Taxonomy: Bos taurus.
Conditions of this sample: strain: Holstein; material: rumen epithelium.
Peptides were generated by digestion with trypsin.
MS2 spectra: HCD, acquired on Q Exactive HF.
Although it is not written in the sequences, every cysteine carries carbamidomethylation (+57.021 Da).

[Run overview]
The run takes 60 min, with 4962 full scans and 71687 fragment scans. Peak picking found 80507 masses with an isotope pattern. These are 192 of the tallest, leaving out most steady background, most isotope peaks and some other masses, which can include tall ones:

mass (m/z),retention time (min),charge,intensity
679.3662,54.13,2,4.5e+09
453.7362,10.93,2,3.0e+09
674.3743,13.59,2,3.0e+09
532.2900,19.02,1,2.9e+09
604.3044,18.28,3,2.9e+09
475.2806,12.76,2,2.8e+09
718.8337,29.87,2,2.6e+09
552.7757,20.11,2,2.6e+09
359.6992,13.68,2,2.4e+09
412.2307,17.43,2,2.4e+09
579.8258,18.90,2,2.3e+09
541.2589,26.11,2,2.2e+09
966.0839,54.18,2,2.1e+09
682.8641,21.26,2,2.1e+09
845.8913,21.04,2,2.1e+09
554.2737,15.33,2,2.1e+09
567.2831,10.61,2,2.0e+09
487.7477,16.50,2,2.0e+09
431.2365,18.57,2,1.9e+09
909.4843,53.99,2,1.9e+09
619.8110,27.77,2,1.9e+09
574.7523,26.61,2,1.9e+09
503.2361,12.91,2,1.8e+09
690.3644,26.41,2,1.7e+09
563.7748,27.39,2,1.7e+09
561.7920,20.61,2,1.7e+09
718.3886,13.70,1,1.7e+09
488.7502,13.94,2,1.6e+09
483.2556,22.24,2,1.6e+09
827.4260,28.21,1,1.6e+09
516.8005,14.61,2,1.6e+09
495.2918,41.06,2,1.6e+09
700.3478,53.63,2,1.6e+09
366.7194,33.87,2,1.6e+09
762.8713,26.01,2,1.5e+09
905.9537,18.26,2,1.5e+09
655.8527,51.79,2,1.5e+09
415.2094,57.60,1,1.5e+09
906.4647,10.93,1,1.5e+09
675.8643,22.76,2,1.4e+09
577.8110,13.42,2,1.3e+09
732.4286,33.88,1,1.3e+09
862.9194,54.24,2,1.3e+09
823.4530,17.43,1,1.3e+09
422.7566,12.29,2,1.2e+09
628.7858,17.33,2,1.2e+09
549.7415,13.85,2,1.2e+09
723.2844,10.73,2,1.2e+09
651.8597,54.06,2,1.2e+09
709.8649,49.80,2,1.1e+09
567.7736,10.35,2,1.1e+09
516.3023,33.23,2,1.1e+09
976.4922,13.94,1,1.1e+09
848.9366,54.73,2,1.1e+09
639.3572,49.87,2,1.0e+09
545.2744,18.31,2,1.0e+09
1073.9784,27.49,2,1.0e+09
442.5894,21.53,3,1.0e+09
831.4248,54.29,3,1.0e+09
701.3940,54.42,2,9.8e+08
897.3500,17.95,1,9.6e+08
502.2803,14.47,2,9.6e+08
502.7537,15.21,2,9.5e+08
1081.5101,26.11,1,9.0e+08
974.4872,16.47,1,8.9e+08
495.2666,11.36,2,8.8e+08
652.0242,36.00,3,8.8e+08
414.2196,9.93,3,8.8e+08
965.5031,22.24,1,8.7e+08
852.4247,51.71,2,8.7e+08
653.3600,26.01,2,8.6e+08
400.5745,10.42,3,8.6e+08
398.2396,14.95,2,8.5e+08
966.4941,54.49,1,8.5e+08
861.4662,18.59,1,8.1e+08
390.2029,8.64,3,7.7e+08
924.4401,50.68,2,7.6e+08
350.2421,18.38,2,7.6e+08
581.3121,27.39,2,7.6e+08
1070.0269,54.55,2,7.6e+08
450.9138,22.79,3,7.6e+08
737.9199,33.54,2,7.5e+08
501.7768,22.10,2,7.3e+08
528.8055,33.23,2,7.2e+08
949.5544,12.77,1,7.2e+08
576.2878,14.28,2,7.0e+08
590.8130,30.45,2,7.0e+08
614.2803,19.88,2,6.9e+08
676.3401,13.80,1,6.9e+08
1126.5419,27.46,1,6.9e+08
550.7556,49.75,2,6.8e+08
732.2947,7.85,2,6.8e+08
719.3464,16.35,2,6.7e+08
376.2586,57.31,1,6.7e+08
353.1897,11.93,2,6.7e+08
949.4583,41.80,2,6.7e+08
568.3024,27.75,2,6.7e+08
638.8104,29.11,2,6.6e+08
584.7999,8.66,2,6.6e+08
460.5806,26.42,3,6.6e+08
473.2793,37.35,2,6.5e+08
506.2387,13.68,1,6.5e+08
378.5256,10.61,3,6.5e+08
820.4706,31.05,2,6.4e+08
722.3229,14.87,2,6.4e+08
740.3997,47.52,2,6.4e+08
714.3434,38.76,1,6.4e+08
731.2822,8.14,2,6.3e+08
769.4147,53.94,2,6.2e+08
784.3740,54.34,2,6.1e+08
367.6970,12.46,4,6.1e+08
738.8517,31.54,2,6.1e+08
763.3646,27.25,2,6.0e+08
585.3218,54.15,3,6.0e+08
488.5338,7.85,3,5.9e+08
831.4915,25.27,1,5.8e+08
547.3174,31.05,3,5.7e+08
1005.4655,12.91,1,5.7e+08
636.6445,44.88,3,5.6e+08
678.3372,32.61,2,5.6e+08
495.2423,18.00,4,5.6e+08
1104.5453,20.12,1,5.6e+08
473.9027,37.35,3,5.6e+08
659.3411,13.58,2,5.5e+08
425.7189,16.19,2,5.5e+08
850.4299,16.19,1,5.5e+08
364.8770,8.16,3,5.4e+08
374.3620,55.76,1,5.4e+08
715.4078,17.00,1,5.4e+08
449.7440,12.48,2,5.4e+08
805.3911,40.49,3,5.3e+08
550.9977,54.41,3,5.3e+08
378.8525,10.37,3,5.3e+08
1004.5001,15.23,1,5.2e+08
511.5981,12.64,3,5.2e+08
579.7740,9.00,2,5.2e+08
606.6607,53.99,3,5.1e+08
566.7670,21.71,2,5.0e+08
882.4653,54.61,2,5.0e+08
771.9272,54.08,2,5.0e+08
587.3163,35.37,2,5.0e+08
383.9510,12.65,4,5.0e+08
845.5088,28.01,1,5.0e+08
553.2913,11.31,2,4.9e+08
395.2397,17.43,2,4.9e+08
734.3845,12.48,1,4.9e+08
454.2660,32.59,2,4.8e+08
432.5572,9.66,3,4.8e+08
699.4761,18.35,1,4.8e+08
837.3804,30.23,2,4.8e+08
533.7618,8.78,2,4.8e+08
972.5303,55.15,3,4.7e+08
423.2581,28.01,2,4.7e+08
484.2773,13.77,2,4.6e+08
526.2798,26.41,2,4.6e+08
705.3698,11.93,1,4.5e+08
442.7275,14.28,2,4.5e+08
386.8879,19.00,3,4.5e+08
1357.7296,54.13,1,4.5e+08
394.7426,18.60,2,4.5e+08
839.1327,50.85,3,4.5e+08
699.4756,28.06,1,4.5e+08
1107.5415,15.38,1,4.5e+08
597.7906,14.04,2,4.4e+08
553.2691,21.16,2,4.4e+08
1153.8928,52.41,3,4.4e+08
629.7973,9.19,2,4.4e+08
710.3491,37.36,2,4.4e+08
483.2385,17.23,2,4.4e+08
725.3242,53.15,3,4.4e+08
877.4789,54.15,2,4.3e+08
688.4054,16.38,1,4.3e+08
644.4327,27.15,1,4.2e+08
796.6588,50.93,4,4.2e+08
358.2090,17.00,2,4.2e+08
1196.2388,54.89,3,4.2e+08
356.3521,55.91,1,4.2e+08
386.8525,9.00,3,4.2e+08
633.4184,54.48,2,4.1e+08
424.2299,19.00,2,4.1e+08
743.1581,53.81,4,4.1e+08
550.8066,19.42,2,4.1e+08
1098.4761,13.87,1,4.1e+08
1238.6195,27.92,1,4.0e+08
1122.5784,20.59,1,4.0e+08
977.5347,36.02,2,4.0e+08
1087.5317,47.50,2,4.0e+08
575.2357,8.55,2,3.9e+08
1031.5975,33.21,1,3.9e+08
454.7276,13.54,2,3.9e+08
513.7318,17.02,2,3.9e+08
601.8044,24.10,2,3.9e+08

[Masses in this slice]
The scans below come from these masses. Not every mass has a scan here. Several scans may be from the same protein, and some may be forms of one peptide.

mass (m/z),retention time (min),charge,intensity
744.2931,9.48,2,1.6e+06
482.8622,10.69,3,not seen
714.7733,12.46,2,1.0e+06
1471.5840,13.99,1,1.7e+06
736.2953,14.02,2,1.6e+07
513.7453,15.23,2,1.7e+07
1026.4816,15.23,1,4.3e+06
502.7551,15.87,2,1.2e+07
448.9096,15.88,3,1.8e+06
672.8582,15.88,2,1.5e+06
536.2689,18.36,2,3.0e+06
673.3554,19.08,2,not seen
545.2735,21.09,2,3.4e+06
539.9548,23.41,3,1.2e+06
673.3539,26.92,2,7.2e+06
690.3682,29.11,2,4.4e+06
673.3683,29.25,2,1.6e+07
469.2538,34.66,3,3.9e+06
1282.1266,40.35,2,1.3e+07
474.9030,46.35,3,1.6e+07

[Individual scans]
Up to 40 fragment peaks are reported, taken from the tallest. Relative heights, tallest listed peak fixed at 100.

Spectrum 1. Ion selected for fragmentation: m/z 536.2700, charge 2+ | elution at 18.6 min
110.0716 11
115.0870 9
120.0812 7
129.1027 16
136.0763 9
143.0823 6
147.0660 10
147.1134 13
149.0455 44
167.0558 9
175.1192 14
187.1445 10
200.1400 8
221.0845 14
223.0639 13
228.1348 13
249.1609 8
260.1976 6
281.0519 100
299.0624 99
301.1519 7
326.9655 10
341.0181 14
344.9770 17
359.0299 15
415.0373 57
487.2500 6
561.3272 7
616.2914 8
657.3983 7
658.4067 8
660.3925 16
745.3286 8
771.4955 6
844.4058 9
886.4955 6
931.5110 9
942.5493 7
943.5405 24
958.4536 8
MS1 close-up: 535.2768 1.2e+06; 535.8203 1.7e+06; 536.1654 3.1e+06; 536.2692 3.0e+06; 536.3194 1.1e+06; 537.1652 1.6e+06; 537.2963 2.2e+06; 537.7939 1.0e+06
Best candidate: INVEESVD[Dehydrated]GK
Match confidence: doubtful, 35%
Fragment assignments:
* 129.1027 = y1-H2O
* 147.1134 = y1
* 200.1400 = a2
* 228.1348 = b2
* 301.1519 = y3
* 487.2500 = y5
* 616.2914 = y6
* 745.3286 = y7
* 844.4058 = y8
* 958.4536 = y9

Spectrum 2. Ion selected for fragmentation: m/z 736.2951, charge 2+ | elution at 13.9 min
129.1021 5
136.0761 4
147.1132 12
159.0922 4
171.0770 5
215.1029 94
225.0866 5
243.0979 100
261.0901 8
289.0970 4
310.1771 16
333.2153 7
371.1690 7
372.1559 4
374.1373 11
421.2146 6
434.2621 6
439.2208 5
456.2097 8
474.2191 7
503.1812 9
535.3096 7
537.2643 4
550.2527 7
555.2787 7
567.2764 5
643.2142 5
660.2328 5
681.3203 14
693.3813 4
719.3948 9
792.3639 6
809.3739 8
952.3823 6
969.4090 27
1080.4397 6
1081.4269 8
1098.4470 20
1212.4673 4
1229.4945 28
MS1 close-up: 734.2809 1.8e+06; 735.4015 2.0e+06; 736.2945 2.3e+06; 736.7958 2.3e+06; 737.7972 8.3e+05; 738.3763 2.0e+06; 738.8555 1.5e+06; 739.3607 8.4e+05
Best candidate: [Delta:H(2)C(2)]-SEMECQNQEYK
Match confidence: fairly confident, 85%
Fragment assignments:
* 129.1021 = y1-H2O
* 136.0761 = imm. Y
* 147.1132 = y1
* 215.1029 = a2
* 225.0866 = b2-H2O
* 243.0979 = b2
* 261.0901 = int. EM
* 289.0970 = int. CQ
* 310.1771 = y2
* 371.1690 = int. QNQ
* 374.1373 = b3
* 421.2146 = y3-H2O
* 439.2208 = y3
* 503.1812 = b4
* 550.2527 = y4-NH3
* 567.2764 = y4
* 681.3203 = y5
* 792.3639 = y6-NH3
* 809.3739 = y6
* 952.3823 = y7-NH3
* 969.4090 = y7
* 1080.4397 = y8-H2O
* 1081.4269 = y8-NH3
* 1098.4470 = y8
* 1212.4673 = y9-NH3
* 1229.4945 = y9

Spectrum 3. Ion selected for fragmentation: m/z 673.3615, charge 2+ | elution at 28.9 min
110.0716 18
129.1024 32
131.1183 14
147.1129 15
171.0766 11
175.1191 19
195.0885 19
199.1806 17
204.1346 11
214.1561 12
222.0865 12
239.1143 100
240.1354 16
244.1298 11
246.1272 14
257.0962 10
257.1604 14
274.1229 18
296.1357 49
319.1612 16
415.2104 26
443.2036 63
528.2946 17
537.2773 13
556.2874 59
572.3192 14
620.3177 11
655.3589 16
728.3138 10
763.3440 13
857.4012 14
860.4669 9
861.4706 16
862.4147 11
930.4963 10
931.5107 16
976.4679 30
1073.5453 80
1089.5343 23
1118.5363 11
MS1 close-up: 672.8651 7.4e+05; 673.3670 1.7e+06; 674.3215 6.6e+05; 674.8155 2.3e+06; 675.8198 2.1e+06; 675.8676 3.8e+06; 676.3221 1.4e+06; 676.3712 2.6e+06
Best candidate: VRINVEESVDGK as its M+1 isotope
Match confidence: fairly confident, 90%
Fragment assignments:
* 129.1024 = y1-H2O
* 147.1129 = y1
* 204.1346 = y2
* 319.1612 = y3
* 763.3440 = y7
* 862.4147 = y8
* 976.4679 = y9
* 1089.5343 = y10

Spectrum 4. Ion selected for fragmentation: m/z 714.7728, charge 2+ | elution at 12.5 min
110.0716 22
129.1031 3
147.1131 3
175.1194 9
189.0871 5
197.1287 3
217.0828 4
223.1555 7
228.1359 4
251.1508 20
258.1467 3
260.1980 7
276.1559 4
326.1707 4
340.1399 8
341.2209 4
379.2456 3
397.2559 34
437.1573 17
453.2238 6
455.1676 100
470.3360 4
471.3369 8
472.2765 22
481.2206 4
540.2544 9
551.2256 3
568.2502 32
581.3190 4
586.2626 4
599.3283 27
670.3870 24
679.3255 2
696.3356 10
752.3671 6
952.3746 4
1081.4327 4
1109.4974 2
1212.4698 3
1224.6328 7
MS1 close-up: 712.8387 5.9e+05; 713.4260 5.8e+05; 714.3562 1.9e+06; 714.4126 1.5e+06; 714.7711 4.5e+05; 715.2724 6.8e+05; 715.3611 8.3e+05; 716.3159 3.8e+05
Best candidate: SEMECQN[Ammonia-loss]QEYK
Match confidence: doubtful, 15%
Alternative assignments: SEMECQNQ[Ammonia-loss]EYK, doubtful, 10%; SEMECQ[Ammonia-loss]NQEYK, doubtful, 10%
Localization is not certain.
Fragment assignments for the first candidate:
* 129.1031 = y1-H2O
* 147.1131 = y1
* 189.0871 = a2
* 217.0828 = b2
* 1081.4327 = y8
* 1212.4698 = y9

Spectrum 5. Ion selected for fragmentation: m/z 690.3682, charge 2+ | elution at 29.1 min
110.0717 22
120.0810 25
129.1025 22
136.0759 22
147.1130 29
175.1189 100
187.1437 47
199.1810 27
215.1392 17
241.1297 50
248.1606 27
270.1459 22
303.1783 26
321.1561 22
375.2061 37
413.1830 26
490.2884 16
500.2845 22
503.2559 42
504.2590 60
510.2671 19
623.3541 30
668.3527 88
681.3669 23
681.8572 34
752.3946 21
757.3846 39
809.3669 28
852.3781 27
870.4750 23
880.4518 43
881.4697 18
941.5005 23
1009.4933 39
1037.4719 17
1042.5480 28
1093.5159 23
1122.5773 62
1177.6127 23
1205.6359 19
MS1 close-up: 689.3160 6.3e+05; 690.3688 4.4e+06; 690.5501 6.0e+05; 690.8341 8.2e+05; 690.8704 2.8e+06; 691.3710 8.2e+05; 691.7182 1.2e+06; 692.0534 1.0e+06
Best candidate: TRLEQEIATYR
Match confidence: confident, 99%
Fragment assignments:
* 136.0759 = imm. Y
* 175.1189 = y1
* 241.1297 = b2-NH3
* 303.1783 = y5-H2O^2+
* 321.1561 = y2-NH3
* 500.2845 = b4
* 510.2671 = y4
* 623.3541 = y5
* 681.3669 = precursor-H2O^2+
* 681.8572 = precursor-NH3^2+
* 752.3946 = y6
* 757.3846 = b6
* 870.4750 = b7
* 880.4518 = y7
* 941.5005 = b8
* 1009.4933 = y8
* 1042.5480 = b9
* 1122.5773 = y9

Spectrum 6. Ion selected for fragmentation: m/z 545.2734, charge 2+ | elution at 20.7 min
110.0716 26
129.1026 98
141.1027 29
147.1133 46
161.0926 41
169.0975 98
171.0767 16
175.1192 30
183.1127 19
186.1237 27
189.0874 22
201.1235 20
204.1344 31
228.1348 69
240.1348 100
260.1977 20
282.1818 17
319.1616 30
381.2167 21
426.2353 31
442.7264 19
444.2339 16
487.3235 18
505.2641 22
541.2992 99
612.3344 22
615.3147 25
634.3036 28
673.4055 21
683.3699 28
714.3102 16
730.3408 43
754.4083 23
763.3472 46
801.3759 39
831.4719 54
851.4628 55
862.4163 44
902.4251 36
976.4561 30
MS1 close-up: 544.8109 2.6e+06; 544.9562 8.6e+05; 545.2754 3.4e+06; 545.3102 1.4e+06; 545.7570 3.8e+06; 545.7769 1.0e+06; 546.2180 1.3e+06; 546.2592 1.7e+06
Best candidate: INVEESVDGK
Match confidence: confident, 99%
Fragment assignments:
* 129.1026 = y1-H2O
* 147.1133 = y1
* 186.1237 = y2-H2O
* 204.1344 = y2
* 228.1348 = b2
* 319.1616 = y3
* 505.2641 = y5
* 634.3036 = y6
* 763.3472 = y7
* 862.4163 = y8
* 976.4561 = y9
Looks chimeric with: TSTADYASFK (2+), giving b2 189.0874, y3 381.2167, y5 615.3147, y6 730.3408, y7 801.3759, y8 902.4251

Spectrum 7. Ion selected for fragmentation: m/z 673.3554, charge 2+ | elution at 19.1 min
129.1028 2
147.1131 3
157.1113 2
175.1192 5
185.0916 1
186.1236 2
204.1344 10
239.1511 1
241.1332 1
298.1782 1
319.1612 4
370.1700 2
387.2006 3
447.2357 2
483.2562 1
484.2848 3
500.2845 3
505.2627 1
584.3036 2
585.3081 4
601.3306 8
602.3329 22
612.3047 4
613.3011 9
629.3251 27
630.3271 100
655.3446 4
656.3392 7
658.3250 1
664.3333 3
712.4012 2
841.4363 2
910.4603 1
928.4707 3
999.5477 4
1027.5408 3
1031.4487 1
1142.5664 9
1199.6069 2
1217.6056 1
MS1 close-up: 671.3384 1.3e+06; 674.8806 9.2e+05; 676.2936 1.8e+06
Against scan 6, the neutral mass is about 256.16 Da heavier. The peaks in common include scan 6's y1, y2, y3 and y5.
Best candidate: VRIN[Deamidated]VEESVDGK
Match confidence: fairly confident, 95%
Fragment assignments:
* 129.1028 = y1-H2O
* 147.1131 = y1
* 186.1236 = y2-H2O
* 204.1344 = y2
* 239.1511 = b2-NH3
* 319.1612 = y3
* 484.2848 = b4
* 505.2627 = y5
* 712.4012 = b6
* 841.4363 = b7
* 910.4603 = b8-H2O
* 928.4707 = b8
* 999.5477 = a9
* 1027.5408 = b9
* 1142.5664 = b10
* 1199.6069 = b11

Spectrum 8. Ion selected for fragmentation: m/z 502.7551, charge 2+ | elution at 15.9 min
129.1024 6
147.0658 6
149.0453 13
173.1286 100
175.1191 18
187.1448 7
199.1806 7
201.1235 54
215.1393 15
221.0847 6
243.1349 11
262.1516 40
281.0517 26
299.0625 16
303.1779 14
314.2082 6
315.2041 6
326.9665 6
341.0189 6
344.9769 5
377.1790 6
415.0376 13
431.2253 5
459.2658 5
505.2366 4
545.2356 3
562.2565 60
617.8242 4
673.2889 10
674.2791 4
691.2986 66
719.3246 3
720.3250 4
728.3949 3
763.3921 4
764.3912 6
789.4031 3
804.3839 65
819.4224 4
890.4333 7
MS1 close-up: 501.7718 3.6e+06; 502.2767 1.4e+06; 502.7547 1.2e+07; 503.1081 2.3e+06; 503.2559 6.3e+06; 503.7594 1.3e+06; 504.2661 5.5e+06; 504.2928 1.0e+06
Best candidate: SLLEGQDSR
Match confidence: confident, 99%
Fragment assignments:
* 173.1286 = a2
* 175.1191 = y1
* 201.1235 = b2
* 215.1393 = int. LE-CO
* 243.1349 = int. LE
* 262.1516 = y2
* 314.2082 = b3
* 377.1790 = y3
* 505.2366 = y4
* 545.2356 = y5-NH3
* 562.2565 = y5
* 673.2889 = y6-H2O
* 674.2791 = y6-NH3
* 691.2986 = y6
* 804.3839 = y7

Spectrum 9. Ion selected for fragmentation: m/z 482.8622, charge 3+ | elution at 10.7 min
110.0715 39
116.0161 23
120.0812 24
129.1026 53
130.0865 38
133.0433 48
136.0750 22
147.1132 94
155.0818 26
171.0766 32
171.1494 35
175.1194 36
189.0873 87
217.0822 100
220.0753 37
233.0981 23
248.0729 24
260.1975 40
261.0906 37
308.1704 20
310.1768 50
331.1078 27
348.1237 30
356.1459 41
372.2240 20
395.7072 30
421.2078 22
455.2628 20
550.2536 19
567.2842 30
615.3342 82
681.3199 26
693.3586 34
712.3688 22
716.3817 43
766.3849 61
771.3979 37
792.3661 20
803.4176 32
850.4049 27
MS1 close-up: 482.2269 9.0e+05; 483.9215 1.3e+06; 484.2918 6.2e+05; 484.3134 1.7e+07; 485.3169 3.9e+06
Best candidate: SEMECQNQEYK as its M+1 isotope
Match confidence: confident, 99%
Fragment assignments:
* 129.1026 = y1-H2O
* 130.0865 = y1-NH3
* 133.0433 = imm. C(cam)
* 136.0750 = imm. Y
* 147.1132 = y1
* 189.0873 = a2
* 217.0822 = b2
* 310.1768 = y2
* 348.1237 = b3
* 421.2078 = y3-H2O
* 550.2536 = y4-NH3
* 567.2842 = y4
* 681.3199 = y5

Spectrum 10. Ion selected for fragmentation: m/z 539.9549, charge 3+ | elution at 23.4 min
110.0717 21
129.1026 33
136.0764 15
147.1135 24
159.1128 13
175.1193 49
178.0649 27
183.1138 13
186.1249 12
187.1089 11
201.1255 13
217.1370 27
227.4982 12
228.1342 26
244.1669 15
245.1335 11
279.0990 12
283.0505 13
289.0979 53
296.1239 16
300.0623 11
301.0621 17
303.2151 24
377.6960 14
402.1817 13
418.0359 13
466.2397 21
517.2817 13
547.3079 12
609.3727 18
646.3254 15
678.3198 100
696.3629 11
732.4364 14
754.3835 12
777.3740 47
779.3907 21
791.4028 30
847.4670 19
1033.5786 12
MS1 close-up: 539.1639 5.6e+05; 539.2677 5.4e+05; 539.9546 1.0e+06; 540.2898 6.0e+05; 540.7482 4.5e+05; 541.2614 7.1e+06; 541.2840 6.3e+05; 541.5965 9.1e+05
Against scan 6, the neutral mass is about 528.31 Da heavier. Shared peaks include scan 6's b2. Shifted by that mass: that scan's y2 to 732.4364 (y7 here), y3 to 847.4670 (y8 here), y5 to 1033.5786 (y10 here).
Best candidate: INVEESVDGKVVSSR
Match confidence: fairly confident, 90%
Fragment assignments:
* 175.1193 = y1
* 228.1342 = b2
* 517.2817 = y10^2+
* 646.3254 = y12^2+
* 732.4364 = y7
* 847.4670 = y8
* 1033.5786 = y10

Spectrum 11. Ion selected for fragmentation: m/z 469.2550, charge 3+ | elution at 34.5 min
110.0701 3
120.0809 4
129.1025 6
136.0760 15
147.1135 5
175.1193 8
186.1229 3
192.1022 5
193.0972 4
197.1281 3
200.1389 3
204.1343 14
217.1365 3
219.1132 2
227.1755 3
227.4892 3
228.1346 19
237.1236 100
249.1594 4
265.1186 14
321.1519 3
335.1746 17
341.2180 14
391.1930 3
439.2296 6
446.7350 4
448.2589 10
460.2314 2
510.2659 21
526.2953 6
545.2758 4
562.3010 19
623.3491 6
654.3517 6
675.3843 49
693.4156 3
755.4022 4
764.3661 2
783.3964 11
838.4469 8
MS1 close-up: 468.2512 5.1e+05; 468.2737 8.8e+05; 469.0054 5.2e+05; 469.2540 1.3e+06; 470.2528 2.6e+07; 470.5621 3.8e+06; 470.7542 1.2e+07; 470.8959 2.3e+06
Compared with scan 5, the neutral mass is about 26.02 Da heavier. Shared peaks include that scan's y1, y4 and y5. Shifted by that mass: scan 5's b4 to 526.2953, b6 to 783.3964.
Best candidate: [Delta:H(2)C(2)]-TRLEQEIATYR
Match confidence: leaning, 65%
Fragment assignments:
* 136.0760 = imm. Y
* 175.1193 = y1
* 321.1519 = y2-NH3
* 439.2296 = y3
* 510.2659 = y4
* 526.2953 = b4
* 623.3491 = y5
* 654.3517 = b5
* 755.4022 = a6
* 783.3964 = b6

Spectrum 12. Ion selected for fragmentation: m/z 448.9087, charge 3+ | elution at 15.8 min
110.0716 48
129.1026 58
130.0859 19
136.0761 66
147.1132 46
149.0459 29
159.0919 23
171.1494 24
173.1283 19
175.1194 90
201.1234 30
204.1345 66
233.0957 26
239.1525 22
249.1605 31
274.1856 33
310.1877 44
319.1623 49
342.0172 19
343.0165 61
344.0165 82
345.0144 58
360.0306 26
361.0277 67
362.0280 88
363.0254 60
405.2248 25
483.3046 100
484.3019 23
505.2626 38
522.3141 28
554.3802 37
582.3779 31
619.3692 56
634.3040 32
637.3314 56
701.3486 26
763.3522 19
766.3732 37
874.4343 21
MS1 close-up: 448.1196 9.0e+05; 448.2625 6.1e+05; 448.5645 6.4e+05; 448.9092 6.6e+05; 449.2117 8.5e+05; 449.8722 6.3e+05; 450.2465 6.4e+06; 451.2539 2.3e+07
Against scan 7, this peptide measures about 0.99 Da lighter. The peaks in common include that scan's y1, y2, y3 and y5. Moved by the same mass: that scan's b4 to 483.3046.
Best candidate: VRINVEESVDGK
Match confidence: confident, 99%
Fragment assignments:
* 129.1026 = y1-H2O
* 130.0859 = y1-NH3
* 147.1132 = y1
* 204.1345 = y2
* 239.1525 = b2-NH3
* 319.1623 = y3
* 483.3046 = b4
* 505.2626 = y5
* 554.3802 = a5
* 582.3779 = b5
* 634.3040 = y6
* 763.3522 = y7

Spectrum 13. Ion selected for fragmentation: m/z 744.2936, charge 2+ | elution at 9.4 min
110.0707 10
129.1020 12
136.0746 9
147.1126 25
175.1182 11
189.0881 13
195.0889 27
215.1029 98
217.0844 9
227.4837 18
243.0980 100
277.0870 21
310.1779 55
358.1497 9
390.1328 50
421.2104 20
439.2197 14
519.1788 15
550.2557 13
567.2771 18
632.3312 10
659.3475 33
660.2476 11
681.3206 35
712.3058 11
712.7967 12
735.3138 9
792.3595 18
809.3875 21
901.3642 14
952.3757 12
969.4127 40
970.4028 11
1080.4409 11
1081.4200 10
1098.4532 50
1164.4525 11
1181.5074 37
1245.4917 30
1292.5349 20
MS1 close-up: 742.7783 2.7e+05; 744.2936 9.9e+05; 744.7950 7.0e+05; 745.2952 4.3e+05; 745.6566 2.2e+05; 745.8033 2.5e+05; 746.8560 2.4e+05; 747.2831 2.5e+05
Against scan 2, this peptide measures about 16.00 Da heavier. Recurring here: scan 2's y1, y2, y3, y4, y5, y6, y7 and y8. Moved by the same mass: scan 2's b3 to 390.1328, b4 to 519.1788, y9 to 1245.4917.
Best candidate: [Delta:H(2)C(2)]-SEM[Oxidation]ECQNQEYK
Match confidence: fairly confident, 90%
Fragment assignments:
* 129.1020 = y1-H2O
* 136.0746 = imm. Y
* 147.1126 = y1
* 215.1029 = a2
* 243.0980 = b2
* 277.0870 = int. EM[Oxidation]
* 310.1779 = y2
* 390.1328 = b3
* 421.2104 = y3-H2O
* 439.2197 = y3
* 519.1788 = b4
* 550.2557 = y4-NH3
* 567.2771 = y4
* 681.3206 = y5
* 792.3595 = y6-NH3
* 809.3875 = y6
* 952.3757 = y7-NH3
* 969.4127 = y7
* 1080.4409 = y8-H2O
* 1081.4200 = y8-NH3
* 1098.4532 = y8
* 1245.4917 = y9

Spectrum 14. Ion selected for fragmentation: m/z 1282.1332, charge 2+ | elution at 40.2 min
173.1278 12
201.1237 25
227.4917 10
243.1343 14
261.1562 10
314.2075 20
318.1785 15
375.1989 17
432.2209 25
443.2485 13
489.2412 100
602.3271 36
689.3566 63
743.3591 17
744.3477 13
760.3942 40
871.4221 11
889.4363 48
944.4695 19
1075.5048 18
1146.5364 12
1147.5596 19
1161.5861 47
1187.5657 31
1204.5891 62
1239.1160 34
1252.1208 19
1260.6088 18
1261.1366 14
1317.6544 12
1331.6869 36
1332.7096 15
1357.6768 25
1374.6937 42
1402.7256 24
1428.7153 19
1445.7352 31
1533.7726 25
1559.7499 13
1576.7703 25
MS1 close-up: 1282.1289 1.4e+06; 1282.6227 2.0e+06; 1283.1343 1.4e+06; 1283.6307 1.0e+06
Best candidate: SLLEGQDSRMAGIGTREASLGGGGGGK as its M+2 isotope
Match confidence: tentative, 50%
Alternative assignments: SLLEGQ[Deamidated]DSRMAGIGTREASLGGGGGGK as its M+1 isotope, doubtful, 35%
Deamidation and a 13C precursor both add about 1 Da.
Fragment assignments for the first candidate:
* 173.1278 = a2
* 201.1237 = b2
* 243.1343 = int. LE
* 261.1562 = y3
* 314.2075 = b3
* 318.1785 = y4
* 375.1989 = y5
* 432.2209 = y6
* 443.2485 = b4
* 489.2412 = y7
* 602.3271 = y8
* 689.3566 = y9
* 743.3591 = b7
* 760.3942 = y10
* 871.4221 = y11-H2O
* 889.4363 = y11

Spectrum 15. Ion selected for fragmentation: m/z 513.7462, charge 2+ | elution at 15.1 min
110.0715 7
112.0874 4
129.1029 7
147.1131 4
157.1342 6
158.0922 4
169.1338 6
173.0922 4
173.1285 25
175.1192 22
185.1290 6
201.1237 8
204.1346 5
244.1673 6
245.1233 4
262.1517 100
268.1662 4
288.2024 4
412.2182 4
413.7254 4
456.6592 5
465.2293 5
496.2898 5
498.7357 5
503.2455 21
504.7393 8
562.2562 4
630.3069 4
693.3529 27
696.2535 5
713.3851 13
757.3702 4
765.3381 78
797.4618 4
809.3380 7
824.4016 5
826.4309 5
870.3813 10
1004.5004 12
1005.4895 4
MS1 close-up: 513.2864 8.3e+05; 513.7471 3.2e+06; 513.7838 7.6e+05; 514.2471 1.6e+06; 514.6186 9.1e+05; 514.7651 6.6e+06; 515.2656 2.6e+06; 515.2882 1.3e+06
Against scan 8, the neutral mass is about 21.98 Da heavier. Recurring here: scan 8's b2, y1, y2 and y5.
Best candidate: SLLEGQDSR plus a sodium ion in place of a proton (+21.982 Da), site not determined
Match confidence: fairly confident, 90%
Fragment assignments:
* 112.0874 = imm. R-NH3
* 158.0922 = y1-NH3
* 173.1285 = a2
* 175.1192 = y1
* 201.1237 = b2
* 245.1233 = y2-NH3
* 262.1517 = y2
* 465.2293 = b4
* 504.7393 = precursor-H2O^2+
* 562.2562 = y5
* 696.2535 = y6-NH3
* 765.3381 = b7
* 809.3380 = y7-NH3

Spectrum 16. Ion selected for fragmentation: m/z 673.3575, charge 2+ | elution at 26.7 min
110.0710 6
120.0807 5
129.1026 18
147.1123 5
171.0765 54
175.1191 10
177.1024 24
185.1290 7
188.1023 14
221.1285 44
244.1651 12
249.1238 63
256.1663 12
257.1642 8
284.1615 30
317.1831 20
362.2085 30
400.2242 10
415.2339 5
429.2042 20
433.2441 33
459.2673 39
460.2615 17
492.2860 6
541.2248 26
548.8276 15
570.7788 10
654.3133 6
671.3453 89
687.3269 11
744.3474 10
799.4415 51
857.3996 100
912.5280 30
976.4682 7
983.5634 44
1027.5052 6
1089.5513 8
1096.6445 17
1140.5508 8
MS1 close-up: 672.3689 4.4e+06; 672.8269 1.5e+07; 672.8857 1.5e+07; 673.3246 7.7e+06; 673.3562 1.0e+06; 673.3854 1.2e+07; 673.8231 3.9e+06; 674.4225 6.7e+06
Best candidate: VRINVEESVDGK as its M+1 isotope
Match confidence: tentative, 50%
Alternative assignments: ALALTGGNKENEK as its M+1 isotope, doubtful, 5%
Different peptides fit this precursor.
Fragment assignments for the first candidate:
* 129.1026 = y1-H2O
* 147.1123 = y1
* 400.2242 = y4-H2O
* 976.4682 = y9
* 1089.5513 = y10

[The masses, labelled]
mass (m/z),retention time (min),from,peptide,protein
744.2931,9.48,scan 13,[Delta:H(2)C(2)]-SEM[Oxidation]ECQNQEYK,KRT15
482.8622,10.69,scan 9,SEMECQNQEYK as its M+1 isotope,KRT15
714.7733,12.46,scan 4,SEMECQN[Ammonia-loss]QEYK (only a guess),"KRT15, if the peptide is right"
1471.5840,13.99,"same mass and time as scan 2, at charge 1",[Delta:H(2)C(2)]-SEMECQNQEYK,KRT15
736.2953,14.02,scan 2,[Delta:H(2)C(2)]-SEMECQNQEYK,KRT15
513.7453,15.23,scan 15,"SLLEGQDSR, carrying a sodium ion in place of a proton (+21.982 Da) at an undetermined site",KRT15
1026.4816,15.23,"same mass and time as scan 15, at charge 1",SLLEGQDSR + a sodium ion in place of a proton (+21.982 Da) (site open),KRT15
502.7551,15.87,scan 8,SLLEGQDSR,KRT15
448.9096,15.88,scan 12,VRINVEESVDGK,KRT15
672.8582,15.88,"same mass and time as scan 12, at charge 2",VRINVEESVDGK,KRT15
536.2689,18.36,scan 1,INVEESVD[Dehydrated]GK (only a guess),"KRT15, if the peptide is right"
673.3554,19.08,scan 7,VRIN[Deamidated]VEESVDGK,KRT15
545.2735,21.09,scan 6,INVEESVDGK,KRT15
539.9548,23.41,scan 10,INVEESVDGKVVSSR,KRT15
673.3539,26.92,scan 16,VRINVEESVDGK as its M+1 isotope (uncertain),"KRT15, if the peptide is right"
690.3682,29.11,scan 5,TRLEQEIATYR,KRT15 (or a close relative)
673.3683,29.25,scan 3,VRINVEESVDGK as its M+1 isotope,KRT15
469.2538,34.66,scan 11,[Delta:H(2)C(2)]-TRLEQEIATYR (uncertain),"KRT15 (or a close relative), if the peptide is right"
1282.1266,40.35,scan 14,SLLEGQDSRMAGIGTREASLGGGGGGK as its M+2 isotope (uncertain),KRT15
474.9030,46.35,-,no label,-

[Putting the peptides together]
- Scans 2, 3, 5, 6, 7, 8, 9, 10, 12, 13, 14 and 15: 7 peptides of KRT15 protein (KRT15, Q17QL7). These scans cover residues 378-388 and 395-449 of its 453 residues. 1 of the peptides could also come from a close relative. Scans 1, 4, 11 and 16 may belong here too.